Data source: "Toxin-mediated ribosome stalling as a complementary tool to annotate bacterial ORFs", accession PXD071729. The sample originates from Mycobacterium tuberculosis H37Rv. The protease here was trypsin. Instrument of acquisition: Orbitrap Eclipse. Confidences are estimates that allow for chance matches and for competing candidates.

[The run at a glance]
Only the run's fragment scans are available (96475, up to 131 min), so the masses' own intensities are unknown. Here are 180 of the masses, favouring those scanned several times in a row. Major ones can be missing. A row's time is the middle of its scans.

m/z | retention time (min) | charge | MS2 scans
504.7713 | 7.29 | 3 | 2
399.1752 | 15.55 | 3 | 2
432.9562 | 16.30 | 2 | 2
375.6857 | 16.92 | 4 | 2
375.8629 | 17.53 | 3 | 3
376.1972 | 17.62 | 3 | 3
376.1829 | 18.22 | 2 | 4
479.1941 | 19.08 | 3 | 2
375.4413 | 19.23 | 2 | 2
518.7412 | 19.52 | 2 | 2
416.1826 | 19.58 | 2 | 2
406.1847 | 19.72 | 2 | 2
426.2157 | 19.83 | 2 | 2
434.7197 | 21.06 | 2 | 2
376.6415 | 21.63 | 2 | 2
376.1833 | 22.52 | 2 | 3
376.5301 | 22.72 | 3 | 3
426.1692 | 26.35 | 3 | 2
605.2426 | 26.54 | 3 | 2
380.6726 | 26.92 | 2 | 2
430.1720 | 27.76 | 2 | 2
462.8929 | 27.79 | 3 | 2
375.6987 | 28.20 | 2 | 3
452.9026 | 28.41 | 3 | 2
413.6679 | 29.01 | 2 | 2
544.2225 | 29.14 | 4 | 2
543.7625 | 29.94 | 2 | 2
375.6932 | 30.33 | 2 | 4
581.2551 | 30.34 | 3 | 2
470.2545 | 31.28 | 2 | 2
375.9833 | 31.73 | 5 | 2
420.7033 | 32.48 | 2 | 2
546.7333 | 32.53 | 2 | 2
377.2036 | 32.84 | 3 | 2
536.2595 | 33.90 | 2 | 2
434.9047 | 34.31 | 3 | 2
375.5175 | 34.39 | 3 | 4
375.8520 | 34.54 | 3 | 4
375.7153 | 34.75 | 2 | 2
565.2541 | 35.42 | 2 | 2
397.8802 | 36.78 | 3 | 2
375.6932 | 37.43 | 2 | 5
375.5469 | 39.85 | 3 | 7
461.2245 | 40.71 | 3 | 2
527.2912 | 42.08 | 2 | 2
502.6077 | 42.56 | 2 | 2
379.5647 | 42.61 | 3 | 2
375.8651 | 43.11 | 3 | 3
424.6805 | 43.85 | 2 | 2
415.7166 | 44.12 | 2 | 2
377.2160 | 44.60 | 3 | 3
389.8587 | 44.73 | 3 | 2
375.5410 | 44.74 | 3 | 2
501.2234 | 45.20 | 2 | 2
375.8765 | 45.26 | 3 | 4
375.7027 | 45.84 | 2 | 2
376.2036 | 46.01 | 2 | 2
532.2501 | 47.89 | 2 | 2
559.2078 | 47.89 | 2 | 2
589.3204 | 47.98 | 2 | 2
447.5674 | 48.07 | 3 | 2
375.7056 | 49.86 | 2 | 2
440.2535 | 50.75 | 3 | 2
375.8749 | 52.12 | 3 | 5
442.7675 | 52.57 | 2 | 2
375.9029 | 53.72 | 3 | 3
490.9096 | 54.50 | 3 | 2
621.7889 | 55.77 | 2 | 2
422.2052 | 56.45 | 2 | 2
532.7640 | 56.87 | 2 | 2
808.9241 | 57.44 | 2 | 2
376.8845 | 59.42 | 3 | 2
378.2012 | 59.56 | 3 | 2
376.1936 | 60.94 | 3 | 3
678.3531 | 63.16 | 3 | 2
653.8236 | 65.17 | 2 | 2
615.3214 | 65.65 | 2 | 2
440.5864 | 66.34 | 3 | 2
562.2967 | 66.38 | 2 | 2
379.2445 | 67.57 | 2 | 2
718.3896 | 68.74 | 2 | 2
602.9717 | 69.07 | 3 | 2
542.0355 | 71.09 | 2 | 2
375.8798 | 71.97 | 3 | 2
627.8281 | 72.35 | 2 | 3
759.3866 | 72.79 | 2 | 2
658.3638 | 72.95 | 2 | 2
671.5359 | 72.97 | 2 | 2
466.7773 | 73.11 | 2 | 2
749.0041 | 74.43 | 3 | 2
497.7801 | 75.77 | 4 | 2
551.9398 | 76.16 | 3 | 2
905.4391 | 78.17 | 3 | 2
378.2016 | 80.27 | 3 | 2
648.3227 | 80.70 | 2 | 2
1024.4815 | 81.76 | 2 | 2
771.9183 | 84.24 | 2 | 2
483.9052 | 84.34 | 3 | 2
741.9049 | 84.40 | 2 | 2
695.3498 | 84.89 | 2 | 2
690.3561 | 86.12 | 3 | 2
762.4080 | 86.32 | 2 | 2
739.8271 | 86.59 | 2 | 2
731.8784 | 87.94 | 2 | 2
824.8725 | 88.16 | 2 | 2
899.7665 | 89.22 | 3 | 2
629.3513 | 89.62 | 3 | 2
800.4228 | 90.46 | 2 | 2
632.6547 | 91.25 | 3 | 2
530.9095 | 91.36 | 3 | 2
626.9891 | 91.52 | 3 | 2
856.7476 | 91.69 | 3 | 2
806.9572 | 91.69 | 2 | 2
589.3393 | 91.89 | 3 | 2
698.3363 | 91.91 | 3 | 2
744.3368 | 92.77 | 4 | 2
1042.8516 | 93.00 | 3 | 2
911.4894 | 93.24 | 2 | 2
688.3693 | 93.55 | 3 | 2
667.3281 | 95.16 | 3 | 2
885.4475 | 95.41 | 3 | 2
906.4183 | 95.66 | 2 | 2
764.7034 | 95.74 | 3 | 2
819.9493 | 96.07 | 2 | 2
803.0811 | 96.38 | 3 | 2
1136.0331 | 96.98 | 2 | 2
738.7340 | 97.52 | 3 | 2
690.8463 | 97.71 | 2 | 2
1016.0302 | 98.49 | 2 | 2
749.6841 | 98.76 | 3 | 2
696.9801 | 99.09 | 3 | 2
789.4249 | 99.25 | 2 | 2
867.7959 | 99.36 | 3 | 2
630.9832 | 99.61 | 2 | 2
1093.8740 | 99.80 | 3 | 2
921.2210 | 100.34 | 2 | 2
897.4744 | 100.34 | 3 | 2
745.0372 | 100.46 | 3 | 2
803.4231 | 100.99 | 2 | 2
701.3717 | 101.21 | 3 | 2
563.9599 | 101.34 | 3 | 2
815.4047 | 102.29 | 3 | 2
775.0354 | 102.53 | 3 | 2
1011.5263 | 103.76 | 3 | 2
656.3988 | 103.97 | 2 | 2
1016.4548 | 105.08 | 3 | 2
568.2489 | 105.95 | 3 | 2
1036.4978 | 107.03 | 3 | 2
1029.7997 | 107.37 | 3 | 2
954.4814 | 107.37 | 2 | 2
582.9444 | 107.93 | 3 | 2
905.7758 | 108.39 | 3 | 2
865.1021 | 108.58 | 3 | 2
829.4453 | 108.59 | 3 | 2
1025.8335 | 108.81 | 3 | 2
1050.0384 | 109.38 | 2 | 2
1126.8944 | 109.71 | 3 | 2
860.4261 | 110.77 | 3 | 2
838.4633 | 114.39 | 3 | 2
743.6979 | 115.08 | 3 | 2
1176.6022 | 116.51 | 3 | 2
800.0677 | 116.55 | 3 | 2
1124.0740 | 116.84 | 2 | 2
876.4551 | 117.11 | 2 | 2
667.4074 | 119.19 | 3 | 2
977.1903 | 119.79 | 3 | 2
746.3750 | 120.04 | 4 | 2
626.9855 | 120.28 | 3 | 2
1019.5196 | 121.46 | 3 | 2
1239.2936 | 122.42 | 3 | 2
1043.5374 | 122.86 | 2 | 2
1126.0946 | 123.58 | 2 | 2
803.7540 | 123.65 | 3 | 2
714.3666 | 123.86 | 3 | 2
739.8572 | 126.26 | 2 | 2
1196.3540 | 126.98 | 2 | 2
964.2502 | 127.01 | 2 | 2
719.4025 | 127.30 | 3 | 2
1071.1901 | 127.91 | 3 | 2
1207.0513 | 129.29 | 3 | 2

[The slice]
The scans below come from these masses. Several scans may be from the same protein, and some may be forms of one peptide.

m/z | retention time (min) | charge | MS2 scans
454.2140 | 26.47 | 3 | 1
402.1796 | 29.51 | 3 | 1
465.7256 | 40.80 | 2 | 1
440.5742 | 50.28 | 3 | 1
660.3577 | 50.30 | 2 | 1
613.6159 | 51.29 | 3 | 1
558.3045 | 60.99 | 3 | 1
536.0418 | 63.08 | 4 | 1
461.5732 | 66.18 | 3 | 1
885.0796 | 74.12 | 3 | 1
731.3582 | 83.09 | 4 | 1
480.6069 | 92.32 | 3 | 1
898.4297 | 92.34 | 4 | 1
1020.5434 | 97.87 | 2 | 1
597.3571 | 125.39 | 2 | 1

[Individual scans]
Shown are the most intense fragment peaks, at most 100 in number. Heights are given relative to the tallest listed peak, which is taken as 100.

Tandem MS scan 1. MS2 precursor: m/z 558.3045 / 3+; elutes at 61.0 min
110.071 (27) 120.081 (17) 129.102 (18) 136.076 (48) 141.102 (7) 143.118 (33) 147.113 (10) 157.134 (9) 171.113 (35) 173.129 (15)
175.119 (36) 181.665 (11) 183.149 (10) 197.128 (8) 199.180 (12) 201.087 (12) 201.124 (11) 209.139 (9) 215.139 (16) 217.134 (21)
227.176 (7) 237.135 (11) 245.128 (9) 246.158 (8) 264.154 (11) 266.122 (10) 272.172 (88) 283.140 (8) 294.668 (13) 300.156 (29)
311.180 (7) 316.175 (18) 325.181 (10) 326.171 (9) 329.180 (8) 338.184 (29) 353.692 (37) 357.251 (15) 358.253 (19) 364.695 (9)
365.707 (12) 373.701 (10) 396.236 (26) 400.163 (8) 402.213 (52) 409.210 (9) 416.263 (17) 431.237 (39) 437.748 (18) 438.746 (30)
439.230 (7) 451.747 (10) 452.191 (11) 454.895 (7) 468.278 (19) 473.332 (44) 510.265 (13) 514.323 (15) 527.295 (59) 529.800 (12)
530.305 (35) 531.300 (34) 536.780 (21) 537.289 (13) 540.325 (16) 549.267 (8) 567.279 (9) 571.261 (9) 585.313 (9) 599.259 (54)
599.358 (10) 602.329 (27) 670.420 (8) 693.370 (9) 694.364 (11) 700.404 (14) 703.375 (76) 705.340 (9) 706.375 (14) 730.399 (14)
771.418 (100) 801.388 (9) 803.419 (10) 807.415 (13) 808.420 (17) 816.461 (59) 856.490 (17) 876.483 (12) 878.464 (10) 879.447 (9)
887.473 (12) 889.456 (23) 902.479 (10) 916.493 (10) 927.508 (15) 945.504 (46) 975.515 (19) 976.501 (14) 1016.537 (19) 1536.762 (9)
Assigned peaks:
y(1) +R	175.119
y(2) +P	272.172
y(5) +PTG	527.295
y(5)^2	264.154
y(7) +PF	771.418
y(9) +GV	927.508
b(2) +HV	237.135
b(5)^2 +LTH	294.668
b(6)^2 +S	338.184
b(7)^2 +A	373.701
b(8) +G	803.419
b(8)^2	402.213
b(9) +V	902.479
b(9)^2	451.747
y(5)-17	510.265
b(4)-18^2	217.134
b(6)-18^2	329.180
b(7)-18^2	364.695
a(2)	209.139
internal LTHS	439.230
H immonium	110.071
F immonium	120.081
Plausible peptides:
1. HVLTHSAGVPFPTGPR [confident, 99%]

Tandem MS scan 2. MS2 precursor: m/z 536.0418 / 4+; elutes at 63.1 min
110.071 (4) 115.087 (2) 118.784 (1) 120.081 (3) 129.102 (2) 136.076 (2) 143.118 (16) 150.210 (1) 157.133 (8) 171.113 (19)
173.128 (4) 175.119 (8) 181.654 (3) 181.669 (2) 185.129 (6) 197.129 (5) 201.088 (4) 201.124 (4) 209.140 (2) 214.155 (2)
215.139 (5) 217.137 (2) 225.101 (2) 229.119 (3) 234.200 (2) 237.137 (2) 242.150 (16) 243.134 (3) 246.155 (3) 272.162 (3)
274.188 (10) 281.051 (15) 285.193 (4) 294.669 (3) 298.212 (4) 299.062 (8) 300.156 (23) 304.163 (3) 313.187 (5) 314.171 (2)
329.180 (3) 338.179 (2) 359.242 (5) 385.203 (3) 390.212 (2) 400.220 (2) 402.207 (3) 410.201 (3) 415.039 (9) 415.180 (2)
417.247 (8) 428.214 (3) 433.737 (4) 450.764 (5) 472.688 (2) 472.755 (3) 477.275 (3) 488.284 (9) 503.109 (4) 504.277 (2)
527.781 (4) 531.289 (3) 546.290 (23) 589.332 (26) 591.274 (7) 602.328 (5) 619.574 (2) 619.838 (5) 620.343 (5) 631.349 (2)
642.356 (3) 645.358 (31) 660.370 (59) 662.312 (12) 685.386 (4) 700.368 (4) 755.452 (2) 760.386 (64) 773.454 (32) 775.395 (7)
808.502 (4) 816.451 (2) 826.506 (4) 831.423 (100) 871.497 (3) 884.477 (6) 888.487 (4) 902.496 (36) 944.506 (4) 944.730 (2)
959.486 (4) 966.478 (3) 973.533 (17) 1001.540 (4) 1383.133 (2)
Assigned peaks:
y(1) +R	175.119
y(2) +V	274.188
y(5) +RPD	642.356
y(11)^2	619.838
b(2) +HV	237.137
b(5)^2 +LTH	294.669
b(6)^2 +S	338.179
b(8)^2 +AG	402.207
b(9) +V	902.496
y(7)-17^2	390.212
y(12)-18^2	660.370
b(6)-18^2	329.180
b(9)-18	884.477
a(2)	209.140
p-18^4	531.289
H immonium	110.071
F immonium	120.081
y(11)^2 13C	620.343
Plausible peptides:
1. HVLTHSAGVPFPTGPRPDVR picked at isotope +1 [doubtful, 35%]

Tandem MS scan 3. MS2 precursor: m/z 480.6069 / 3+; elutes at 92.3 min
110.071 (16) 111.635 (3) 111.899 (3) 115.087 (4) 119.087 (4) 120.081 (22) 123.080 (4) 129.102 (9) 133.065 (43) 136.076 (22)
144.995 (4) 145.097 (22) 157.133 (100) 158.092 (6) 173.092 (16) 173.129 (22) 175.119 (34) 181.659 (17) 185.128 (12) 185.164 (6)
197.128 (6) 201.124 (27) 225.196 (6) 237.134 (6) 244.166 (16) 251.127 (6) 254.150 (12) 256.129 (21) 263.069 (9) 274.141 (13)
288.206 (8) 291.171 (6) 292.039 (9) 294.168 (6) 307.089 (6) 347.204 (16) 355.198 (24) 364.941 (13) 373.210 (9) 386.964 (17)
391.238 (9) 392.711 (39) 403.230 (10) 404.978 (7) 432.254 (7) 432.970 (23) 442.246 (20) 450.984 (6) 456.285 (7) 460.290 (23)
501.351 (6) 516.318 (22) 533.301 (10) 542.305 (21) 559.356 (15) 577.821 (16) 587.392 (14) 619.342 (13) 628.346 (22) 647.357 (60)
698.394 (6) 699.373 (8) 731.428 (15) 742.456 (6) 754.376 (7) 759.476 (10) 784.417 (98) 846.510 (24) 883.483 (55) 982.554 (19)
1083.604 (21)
Assigned peaks:
y(1) +R	175.119
y(3) +VE	403.230
y(4) +L	516.318
y(5) +M	647.357
y(6) +H	784.417
y(6)^2	392.711
y(7) +V	883.483
y(7)^2	442.246
y(8) +V	982.554
y(9) +T	1083.604
y(9)^2	542.305
y(10)^2 +A	577.821
y(11)^2 +T	628.346
b(2) +AI	185.128
y(1)-17	158.092
y(9)-18^2	533.301
y(11)-18^2	619.342
a(2)	157.133
internal TA-28	145.097
internal TA	173.092
internal TV-28	173.129
internal TV	201.124
internal VH	237.134
internal TAT-18	256.129
internal TAT	274.141
internal TATV	373.210
H immonium	110.071
Plausible peptides:
1. AITATVVHMLVER [confident, 99%]

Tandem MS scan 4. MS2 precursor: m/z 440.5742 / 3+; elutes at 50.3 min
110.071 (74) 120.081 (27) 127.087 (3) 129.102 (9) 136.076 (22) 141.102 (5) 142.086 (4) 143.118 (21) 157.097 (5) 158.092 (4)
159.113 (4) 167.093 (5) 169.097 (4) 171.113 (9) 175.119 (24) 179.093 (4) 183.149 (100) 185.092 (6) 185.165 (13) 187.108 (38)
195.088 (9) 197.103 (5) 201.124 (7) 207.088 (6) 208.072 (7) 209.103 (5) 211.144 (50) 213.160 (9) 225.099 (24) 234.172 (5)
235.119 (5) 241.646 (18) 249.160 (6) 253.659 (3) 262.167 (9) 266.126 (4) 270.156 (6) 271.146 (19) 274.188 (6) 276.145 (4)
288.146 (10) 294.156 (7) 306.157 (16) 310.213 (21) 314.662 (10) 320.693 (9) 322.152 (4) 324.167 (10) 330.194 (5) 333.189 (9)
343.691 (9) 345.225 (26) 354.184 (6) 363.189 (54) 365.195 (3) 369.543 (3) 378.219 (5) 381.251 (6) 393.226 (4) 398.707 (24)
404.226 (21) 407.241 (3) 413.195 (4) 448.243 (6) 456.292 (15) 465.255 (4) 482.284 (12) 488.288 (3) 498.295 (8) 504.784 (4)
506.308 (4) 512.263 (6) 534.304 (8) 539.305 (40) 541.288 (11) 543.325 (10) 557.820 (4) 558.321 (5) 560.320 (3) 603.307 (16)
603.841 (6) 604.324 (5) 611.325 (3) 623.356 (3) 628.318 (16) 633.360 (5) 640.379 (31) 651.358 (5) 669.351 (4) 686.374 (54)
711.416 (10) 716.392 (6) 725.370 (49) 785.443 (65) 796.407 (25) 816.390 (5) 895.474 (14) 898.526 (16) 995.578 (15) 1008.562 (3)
Assigned peaks:
y(1) +R	175.119
y(3) +TG	333.189
y(4) +A	404.226
y(5) +H	541.288
y(5)^2	271.146
y(6) +S	628.318
y(6)^2	314.662
y(7) +P	725.370
y(7)^2	363.189
y(8) +A	796.407
y(8)^2	398.707
y(9) +V	895.474
y(9)^2	448.243
y(10) +L	1008.562
y(10)^2	504.784
y(1)-17	158.092
y(7)-18^2	354.184
a(2)	187.108
internal VPL	310.213
internal PSH	322.152
internal PLVA	381.251
H immonium	110.071
Plausible peptides:
1. DVPLVAPSHATGR [confident, 99%]
Probable second peptide in the scan: VSHPIVFGHAVR, 3+, precursor 440.25. Ions: y(2) 274.188, b(3) 324.167, y(3) 345.225, y(4) 482.284, b(5) 534.304, y(5) 539.305, y(6) 686.374, y(7) 785.443, y(8) 898.526, y(9) 995.578

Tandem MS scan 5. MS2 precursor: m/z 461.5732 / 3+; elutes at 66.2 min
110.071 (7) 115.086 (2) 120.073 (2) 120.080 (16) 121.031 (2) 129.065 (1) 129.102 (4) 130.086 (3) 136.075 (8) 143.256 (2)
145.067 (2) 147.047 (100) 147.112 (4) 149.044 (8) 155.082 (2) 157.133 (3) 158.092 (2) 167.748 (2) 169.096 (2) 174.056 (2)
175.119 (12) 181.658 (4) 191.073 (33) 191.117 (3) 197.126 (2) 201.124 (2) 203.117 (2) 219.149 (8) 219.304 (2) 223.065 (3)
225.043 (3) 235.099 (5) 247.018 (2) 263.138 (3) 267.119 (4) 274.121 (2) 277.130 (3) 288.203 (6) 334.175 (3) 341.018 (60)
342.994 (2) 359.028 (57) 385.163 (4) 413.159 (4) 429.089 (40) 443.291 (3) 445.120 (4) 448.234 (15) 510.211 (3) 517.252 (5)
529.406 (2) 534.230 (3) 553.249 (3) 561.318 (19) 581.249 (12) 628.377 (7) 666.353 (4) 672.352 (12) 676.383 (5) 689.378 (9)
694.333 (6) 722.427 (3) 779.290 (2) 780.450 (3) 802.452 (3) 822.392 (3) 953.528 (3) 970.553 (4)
Assigned peaks:
y(1) +R	175.119
y(2) +I	288.203
y(3) +C(+57.02)	448.234
y(4) +L	561.318
y(5) +Q	689.378
y(6) +I	802.452
y(8) +PA	970.553
b(2) +AG	129.065
b(4) +M(+15.99)H	413.159
b(5) +P	510.211
b(6) +A	581.249
b(7) +I	694.333
b(8) +Q	822.392
y(1)-17	158.092
y(5)-17	672.352
y(8)-17	953.528
b(6)-64	517.252
a(4)	385.163
H immonium	110.071
Plausible peptides:
1. AGM(+15.99)HPAIQLC(+57.02)IR [confident, 99%]

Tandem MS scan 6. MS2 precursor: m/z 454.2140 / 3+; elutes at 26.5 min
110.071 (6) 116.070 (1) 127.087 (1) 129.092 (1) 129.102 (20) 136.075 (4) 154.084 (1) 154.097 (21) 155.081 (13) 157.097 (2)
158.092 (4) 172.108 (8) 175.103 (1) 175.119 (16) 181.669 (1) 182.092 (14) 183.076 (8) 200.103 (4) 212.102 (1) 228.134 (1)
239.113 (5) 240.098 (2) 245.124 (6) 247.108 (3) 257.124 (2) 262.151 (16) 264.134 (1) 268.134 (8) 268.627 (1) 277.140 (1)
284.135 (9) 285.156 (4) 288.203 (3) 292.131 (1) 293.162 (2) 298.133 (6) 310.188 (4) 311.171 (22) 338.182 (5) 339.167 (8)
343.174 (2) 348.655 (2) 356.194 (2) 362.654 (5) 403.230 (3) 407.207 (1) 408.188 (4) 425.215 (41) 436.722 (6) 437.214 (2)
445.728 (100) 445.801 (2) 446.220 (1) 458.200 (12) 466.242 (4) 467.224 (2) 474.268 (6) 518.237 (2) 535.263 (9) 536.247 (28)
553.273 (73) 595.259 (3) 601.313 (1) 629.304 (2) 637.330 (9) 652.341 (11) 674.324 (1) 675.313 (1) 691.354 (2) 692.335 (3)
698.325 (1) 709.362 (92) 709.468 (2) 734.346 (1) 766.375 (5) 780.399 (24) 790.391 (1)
Assigned peaks:
y(1) +R	175.119
y(3) +VE	403.230
y(4) +A	474.268
y(5) +Y	637.330
y(6) +E	766.375
b(3) +RAD	343.174
b(4) +D	458.200
b(5) +H	595.259
b(5)^2	298.133
b(6)^2 +E	362.654
y(1)-17	158.092
H immonium	110.071
Y immonium	136.075
Plausible peptides:
1. RADDHEYAVER [fairly confident, 90%]
Probable second peptide in the scan: QAGVQYSR, 2+, precursor 454.73. Ions: b(2) 200.103, b(3) 257.124, y(2) 262.151, b(4) 356.194, y(3) 425.215, y(4) 553.273, y(5) 652.341, y(6) 709.362, b(7) 734.346, y(7) 780.399

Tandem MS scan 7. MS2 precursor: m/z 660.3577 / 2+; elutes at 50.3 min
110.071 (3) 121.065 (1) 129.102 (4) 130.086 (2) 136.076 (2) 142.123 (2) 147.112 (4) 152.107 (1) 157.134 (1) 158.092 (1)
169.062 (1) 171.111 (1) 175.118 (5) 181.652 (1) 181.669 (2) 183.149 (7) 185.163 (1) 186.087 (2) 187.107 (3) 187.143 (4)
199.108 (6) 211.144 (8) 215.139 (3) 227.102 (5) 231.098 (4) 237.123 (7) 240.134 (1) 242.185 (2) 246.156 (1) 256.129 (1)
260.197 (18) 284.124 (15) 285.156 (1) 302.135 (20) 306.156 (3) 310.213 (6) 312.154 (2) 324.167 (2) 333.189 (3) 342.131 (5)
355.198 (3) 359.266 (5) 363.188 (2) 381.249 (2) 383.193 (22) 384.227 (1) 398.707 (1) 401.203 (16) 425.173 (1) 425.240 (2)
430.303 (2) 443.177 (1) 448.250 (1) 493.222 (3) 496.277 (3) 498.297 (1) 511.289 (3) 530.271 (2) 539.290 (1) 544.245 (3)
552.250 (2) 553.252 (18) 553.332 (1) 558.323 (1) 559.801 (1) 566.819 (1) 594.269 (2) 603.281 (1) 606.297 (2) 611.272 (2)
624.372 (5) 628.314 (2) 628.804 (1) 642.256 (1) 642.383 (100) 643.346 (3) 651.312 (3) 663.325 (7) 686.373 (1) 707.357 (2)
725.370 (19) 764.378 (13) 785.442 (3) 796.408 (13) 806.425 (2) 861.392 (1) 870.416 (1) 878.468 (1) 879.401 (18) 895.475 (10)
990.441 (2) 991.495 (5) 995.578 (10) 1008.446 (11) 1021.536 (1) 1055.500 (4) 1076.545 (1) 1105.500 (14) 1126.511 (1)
The same neutral mass as scan 4, at another charge and at about the same time. The peaks in common include that scan's y(1), y(3), y(6), y(7), y(7)^2, y(8), y(8)^2 and y(9).
Assigned peaks:
y(1) +R	175.118
y(3) +TG	333.189
y(6) +SHA	628.314
y(7) +P	725.370
y(7)^2	363.188
y(8) +A	796.408
y(8)^2	398.707
y(9) +V	895.475
b(3) +DVP	312.154
b(4) +L	425.240
y(1)-17	158.092
y(7)-18	707.357
a(2)	187.107
H immonium	110.071
Plausible peptides:
1. DVPLVAPSHATGR [fairly confident, 90%]
Probable second peptide in the scan: LTPEDTGLC(+57.02)SAR, 2+, precursor 660.32. Ions: b(2) 215.139, y(2) 246.156, y(4) 493.222, y(6) 663.325, y(7) 764.378, y(8) 879.401, y(9) 1008.446, y(10) 1105.500

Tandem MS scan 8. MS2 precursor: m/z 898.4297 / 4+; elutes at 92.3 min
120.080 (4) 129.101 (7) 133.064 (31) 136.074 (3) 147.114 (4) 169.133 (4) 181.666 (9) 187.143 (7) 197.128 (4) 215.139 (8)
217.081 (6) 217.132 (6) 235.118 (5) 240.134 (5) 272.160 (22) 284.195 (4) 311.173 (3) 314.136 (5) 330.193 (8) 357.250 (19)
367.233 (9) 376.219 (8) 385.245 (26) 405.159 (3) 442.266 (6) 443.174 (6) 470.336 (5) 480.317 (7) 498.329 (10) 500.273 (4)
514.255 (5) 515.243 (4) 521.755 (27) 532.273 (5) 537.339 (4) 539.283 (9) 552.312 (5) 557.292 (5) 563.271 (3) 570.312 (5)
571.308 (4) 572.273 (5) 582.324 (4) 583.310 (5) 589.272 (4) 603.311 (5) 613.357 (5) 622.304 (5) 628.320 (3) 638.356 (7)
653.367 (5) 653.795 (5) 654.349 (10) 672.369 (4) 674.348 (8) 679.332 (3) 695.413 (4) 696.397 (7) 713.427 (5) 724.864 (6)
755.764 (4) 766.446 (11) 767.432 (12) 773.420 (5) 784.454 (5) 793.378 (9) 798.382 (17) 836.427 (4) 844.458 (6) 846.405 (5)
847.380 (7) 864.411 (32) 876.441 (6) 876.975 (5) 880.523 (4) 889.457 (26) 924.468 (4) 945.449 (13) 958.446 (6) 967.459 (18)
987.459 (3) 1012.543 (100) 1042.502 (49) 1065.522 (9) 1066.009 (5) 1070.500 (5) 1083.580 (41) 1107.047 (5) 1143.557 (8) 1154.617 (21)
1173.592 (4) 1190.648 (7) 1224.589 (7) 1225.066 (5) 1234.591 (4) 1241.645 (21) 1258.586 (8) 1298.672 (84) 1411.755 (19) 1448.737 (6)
Assigned peaks:
y(1) +K	147.114
y(4) +SAA	376.219
y(5) +Y	539.283
y(6) +V	638.356
y(7) +C(+57.02)	798.382
y(8) +F	945.449
y(9) +P	1042.502
y(9)^2	521.755
y(10) +T	1143.557
y(10)^2	572.273
y(11) +D	1258.586
y(20)^2	1107.047
b(6)	622.304
b(7) +G	679.332
b(8) +N	793.378
b(9) +A	864.411
b(12)^2 +PTD	589.272
b(13)^2 +E	653.795
b(19)^2	967.459
b(21)^2 +PV	1065.522
y(1)-18	129.101
y(3)-17	272.160
y(10)-18^2	563.271
y(16)-18^2	876.441
b(9)-18	846.405
b(9)-17	847.380
b(19)-18^2	958.446
internal PTD	314.136
internal PFC(+57.02)	405.159
internal AEKI	442.266
internal PVTTD	514.255
F immonium	120.080
Y immonium	136.074
Plausible peptides:
1. AIGHGWGNAPTDEADAEKIPVTTDTPFC(+57.02)VYSAAK picked at isotope +1 [confident, 99%]

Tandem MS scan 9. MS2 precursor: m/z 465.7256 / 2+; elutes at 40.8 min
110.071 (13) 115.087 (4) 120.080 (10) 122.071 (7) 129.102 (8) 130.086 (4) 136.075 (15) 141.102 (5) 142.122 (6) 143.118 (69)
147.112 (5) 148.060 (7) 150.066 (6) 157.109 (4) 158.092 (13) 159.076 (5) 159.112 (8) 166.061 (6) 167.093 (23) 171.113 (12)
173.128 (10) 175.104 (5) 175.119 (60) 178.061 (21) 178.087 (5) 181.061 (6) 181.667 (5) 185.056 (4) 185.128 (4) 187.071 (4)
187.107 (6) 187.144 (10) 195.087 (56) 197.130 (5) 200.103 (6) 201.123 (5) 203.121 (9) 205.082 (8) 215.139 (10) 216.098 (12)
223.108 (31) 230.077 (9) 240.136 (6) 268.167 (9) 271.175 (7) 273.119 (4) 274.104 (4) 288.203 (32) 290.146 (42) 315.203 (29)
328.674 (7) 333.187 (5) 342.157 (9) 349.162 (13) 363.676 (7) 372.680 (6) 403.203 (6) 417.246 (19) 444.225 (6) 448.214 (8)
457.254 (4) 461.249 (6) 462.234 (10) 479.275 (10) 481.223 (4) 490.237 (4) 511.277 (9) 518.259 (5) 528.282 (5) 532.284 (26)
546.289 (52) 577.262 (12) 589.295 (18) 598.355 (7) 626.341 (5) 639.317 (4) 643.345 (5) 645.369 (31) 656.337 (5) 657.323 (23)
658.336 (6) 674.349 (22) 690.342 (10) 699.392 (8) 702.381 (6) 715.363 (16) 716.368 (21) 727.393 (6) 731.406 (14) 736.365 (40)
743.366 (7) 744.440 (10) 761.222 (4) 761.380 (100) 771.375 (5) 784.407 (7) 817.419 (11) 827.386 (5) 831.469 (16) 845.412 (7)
Assigned peaks:
y(1) +R	175.119
y(2) +D	290.146
y(4) +LD	518.259
y(5) +A	589.295
y(6) +F	736.365
b(2) +GH	195.087
b(3) +F	342.157
y(1)-18	157.109
y(1)-17	158.092
y(2)-17	273.119
a(2)	167.093
H immonium	110.071
F immonium	120.080
Plausible peptides:
1. GHFALDDR [confident, 99%]

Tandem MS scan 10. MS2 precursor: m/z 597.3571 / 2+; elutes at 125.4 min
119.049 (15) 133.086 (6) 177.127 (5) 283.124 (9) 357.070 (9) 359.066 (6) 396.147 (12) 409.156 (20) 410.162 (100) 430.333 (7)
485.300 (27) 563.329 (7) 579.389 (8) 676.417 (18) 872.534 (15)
Assigned peaks:
y(5)	563.329
y(6) +I	676.417
y(9)^2 +PPV	485.300
b(9)	872.534
Plausible peptides:
1. (-17.03)-QLPPVIAAVFR [fairly confident, 90%]

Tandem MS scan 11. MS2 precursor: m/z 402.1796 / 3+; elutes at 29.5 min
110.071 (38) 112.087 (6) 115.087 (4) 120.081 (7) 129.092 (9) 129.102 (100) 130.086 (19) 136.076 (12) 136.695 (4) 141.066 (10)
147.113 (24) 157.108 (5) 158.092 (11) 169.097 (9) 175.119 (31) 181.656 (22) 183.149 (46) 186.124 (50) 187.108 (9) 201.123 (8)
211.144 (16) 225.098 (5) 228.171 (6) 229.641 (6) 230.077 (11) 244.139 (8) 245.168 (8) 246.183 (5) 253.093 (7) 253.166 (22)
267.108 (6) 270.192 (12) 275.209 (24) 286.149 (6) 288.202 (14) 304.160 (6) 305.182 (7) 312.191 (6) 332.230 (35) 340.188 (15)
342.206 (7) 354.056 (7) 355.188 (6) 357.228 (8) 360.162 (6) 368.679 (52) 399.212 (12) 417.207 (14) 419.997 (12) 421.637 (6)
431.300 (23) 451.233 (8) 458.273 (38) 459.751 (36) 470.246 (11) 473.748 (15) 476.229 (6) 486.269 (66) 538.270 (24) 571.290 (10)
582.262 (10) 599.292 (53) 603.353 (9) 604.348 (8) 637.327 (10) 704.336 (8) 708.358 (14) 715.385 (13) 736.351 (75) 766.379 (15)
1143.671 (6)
Relative to scan 6, the neutral mass is about 156.10 Da lighter. Shared peaks include that scan's y(1), y(5) and y(6).
Assigned peaks:
y(1) +R	175.119
y(2) +E	304.160
y(5) +YAV	637.327
y(6) +E	766.379
y(1)-18	157.108
y(1)-17	158.092
y(2)-18	286.149
H immonium	110.071
R-17 immonium	112.087
Y immonium	136.076
Plausible peptides:
1. ADDHEYAVER [tentative, 60%]
Probable second peptide in the scan: RQNAEHPIEVVGKK, 4+, precursor 401.98. Ions: y(1) 147.113, y(2) 275.209, y(3) 332.230, b(3) 399.212, y(4) 431.300, b(4) 470.246, b(5) 599.292, b(6) 736.351

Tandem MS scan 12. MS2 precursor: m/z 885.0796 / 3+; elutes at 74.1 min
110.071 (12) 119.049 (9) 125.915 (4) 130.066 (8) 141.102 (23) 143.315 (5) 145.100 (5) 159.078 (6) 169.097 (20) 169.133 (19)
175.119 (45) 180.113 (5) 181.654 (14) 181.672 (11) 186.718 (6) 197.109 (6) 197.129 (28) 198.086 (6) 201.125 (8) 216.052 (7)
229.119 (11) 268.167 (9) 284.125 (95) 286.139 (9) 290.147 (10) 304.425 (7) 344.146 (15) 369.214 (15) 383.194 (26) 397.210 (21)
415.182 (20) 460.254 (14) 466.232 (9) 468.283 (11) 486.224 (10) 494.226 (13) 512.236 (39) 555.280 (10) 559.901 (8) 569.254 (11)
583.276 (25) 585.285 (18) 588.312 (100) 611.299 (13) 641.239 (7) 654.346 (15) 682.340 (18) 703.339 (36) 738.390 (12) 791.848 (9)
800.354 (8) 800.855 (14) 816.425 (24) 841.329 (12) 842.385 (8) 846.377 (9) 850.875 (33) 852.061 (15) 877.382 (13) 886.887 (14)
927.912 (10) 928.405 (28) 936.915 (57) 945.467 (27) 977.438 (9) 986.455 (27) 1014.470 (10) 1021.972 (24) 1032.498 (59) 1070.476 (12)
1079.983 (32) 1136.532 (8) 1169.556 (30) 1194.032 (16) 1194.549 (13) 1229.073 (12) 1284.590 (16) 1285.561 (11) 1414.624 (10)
Assigned peaks:
y(1) +R	175.119
y(2) +D	290.147
y(4) +AV	460.254
y(6) +GA	588.312
y(7) +D	703.339
y(8) +I	816.425
y(9) +E	945.467
y(10) +S	1032.498
y(11) +H	1169.556
y(11)^2	585.285
y(12) +D	1284.590
y(15)^2 +GEE	800.354
y(16)^2 +T	850.875
y(18)^2 +TA	936.915
y(19)^2 +V	986.455
y(20)^2 +A	1021.972
y(24)^2	1229.073
y(25)^3 +P	852.061
b(2) +VP	197.129
b(3) +A	268.167
b(4) +D	383.194
b(6) +LD	611.299
b(7) +A	682.340
y(15)-17^2	791.848
y(17)-18^2	877.382
y(18)-18^2	927.912
y(18)-17^2	928.405
y(19)-18^2	977.438
y(21)-18^2	1070.476
a(2)	169.133
a(7)	654.346
internal PA-28	141.102
internal TG	159.078
internal PA	169.097
internal VT	201.125
internal DL	229.119
internal PAD	284.125
internal DAV	286.139
internal DLD	344.146
internal PADL	397.210
internal ADLD	415.182
internal PADLD	512.236
internal PADLDA	583.276
H immonium	110.071
y(15)^2 13C	800.855
Plausible peptides:
1. VPADLDAVTATGEEDHSEIDGAAVDR [confident, 99%]

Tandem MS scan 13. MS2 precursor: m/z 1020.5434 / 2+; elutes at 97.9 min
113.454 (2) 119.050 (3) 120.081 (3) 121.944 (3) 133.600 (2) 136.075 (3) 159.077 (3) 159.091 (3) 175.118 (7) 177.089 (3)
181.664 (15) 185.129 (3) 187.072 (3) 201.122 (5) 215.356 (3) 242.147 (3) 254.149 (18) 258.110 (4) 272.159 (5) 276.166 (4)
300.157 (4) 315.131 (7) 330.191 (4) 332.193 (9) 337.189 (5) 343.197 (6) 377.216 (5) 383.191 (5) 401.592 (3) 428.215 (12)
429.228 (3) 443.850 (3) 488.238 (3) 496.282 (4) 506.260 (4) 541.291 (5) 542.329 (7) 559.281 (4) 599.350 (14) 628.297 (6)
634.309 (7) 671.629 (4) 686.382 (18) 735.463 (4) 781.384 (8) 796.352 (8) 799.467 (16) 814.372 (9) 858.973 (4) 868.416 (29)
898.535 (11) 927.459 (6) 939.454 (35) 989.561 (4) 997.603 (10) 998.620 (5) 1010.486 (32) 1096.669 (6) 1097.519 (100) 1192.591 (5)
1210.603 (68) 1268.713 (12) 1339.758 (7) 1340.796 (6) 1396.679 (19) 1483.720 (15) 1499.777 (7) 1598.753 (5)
Assigned peaks:
y(4)	332.193
y(6) +PL	542.329
y(7) +G	599.350
y(8) +S	686.382
y(9) +L	799.467
y(10) +V	898.535
y(11) +V	997.603
y(12) +V	1096.669
y(14) +GD	1268.713
y(15) +A	1339.758
y(16) +C(+57.02)	1499.777
b(3) +LGE	300.157
b(4) +Q	428.215
a(3)	272.159
internal LGA	242.147
internal GEQ	315.131
Plausible peptides:
1. LGEQLC(+57.02)AGDVVVLSGPLGAGK [confident, 99%]
Probable second peptide in the scan: ASLATDSWLSAASFQETTR, 2+, precursor 1021.50. Ions: b(2) 159.077, y(1) 175.118, y(2) 276.166, b(4) 343.197, y(3) 377.216, y(6) 781.384, y(7) 868.416, y(8) 939.454, y(9) 1010.486, y(10) 1097.519, y(11) 1210.603, y(12) 1396.679, y(13) 1483.720, y(14) 1598.753

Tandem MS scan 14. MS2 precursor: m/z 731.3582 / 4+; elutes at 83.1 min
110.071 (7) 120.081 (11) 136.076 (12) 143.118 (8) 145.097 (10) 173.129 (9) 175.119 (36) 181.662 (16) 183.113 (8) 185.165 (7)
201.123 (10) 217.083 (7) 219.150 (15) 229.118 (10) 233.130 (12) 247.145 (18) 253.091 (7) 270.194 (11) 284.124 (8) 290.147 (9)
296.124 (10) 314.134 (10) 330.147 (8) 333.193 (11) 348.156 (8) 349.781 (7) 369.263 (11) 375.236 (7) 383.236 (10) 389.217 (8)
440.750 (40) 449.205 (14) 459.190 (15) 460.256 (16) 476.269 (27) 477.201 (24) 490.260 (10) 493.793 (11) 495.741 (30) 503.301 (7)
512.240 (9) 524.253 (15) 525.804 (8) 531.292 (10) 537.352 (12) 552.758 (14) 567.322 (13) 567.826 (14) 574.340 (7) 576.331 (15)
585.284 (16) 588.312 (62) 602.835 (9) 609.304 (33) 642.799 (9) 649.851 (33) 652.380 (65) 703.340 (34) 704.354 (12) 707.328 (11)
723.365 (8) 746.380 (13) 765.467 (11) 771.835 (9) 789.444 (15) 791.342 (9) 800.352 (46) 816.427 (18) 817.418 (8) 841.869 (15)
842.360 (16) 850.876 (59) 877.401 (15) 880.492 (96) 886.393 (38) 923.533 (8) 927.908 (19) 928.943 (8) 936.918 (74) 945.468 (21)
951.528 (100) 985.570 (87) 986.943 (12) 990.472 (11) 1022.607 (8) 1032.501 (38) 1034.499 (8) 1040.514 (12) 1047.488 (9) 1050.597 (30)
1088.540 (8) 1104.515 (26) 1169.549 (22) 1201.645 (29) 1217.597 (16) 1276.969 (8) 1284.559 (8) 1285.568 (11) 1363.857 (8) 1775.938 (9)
Against scan 12, this peptide measures about 269.19 Da heavier. Shared peaks include scan 12's y(8), y(9), y(10), y(11), y(11)^2, y(15)^2, y(16)^2 and y(18)^2. Moved by the same mass: scan 12's b(3) to 537.352 (b(5) here), b(4) to 652.380 (b(6) here), b(6) to 880.492 (b(8) here), b(7) to 951.528 (b(9) here).
Assigned peaks:
y(1) +R	175.119
y(2) +D	290.147
y(3) +V	389.217
y(4) +A	460.256
y(5) +A	531.292
y(6) +G	588.312
y(7) +D	703.340
y(8) +I	816.427
y(9) +E	945.468
y(10) +S	1032.501
y(11) +H	1169.549
y(11)^2	585.284
y(12)^2 +D	642.799
y(13)^2 +E	707.328
y(14)^2 +E	771.835
y(15)^2 +G	800.352
y(16)^2 +T	850.876
y(17)^2 +A	886.393
y(18)^2 +T	936.918
b(2) +IR	270.194
b(3) +V	369.263
b(5) +PA	537.352
b(6) +D	652.380
b(7) +L	765.467
b(7)^2	383.236
b(8) +D	880.492
b(8)^2	440.750
b(9) +A	951.528
b(9)^2	476.269
b(10) +V	1050.597
b(10)^2	525.804
b(11)^2 +T	576.331
y(15)-18^2	791.342
y(16)-18^2	841.869
y(16)-17^2	842.360
y(18)-18^2	927.908
b(11)-18^2	567.322
b(12)-18^2	602.835
a(9)	923.533
a(10)	1022.607
internal VT-28	173.129
internal VT-18	183.113
internal VT	201.123
internal SE	217.083
internal DL	229.118
internal PAD	284.124
internal PADLD	512.240
H immonium	110.071
b(11)-18^2 13C	567.826
Plausible peptides:
1. IRVPADLDAVTATGEEDHSEIDGAAVDR [confident, 99%]

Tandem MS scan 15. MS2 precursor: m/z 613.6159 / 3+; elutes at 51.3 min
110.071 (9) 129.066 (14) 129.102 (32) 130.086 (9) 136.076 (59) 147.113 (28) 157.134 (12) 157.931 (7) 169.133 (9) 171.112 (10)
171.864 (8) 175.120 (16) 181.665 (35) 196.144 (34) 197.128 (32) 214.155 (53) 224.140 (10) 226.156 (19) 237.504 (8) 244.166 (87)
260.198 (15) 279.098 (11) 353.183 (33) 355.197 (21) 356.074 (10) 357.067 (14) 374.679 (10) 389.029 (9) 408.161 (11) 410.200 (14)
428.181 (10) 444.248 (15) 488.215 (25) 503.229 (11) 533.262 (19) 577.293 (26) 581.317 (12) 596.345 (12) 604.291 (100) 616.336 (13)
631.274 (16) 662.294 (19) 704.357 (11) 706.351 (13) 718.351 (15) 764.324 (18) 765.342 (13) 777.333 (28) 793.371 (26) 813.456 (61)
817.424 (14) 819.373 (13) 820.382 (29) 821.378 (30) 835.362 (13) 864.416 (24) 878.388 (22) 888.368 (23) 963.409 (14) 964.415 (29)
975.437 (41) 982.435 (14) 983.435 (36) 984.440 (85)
Assigned peaks:
y(1) +K	147.113
y(5)	533.262
y(6) +E	662.294
y(7) +D	777.333
y(8) +T	878.388
y(9) +P	975.437
y(9)^2	488.215
b(8)	793.371
b(9) +A	864.416
y(1)-18	129.102
y(1)-17	130.086
b(3)-18	224.140
b(6)-18	604.291
a(2)	157.134
a(3)	214.155
H immonium	110.071
Plausible peptides:
1. AIGHGWGNAPTDEADAEK [fairly confident, 90%]

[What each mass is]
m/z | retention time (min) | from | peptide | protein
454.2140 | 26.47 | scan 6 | RADDHEYAVER | lipE
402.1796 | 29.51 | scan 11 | ADDHEYAVER (uncertain) | lipE, if the peptide is right
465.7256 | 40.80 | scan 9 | GHFALDDR | lipE
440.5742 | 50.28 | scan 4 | DVPLVAPSHATGR | lipE
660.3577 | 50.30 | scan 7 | DVPLVAPSHATGR | lipE
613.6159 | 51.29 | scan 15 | AIGHGWGNAPTDEADAEK | lipE
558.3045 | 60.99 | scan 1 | HVLTHSAGVPFPTGPR | lipE
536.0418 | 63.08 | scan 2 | HVLTHSAGVPFPTGPRPDVR picked at isotope +1 (only a guess) | lipE, if the peptide is right
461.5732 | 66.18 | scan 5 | AGM(+15.99)HPAIQLC(+57.02)IR | lipE
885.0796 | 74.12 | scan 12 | VPADLDAVTATGEEDHSEIDGAAVDR | lipE
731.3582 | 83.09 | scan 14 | IRVPADLDAVTATGEEDHSEIDGAAVDR | lipE
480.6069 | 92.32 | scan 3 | AITATVVHMLVER | lipE
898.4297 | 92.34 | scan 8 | AIGHGWGNAPTDEADAEKIPVTTDTPFC(+57.02)VYSAAK picked at isotope +1 | lipE
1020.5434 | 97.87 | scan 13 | LGEQLC(+57.02)AGDVVVLSGPLGAGK | tsaE
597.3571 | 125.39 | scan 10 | (-17.03)-QLPPVIAAVFR | lipE

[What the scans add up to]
- Scans 1, 3, 4, 5, 6, 7, 8, 9, 10, 12, 14 and 15: 11 peptides of Probable lipase LipE (lipE, P72041). These scans cover residues 8-35, 46-57, 67-121, 141-156, 161-171 and 233-256 of its 415 residues. Scans 2 and 11 may belong here too.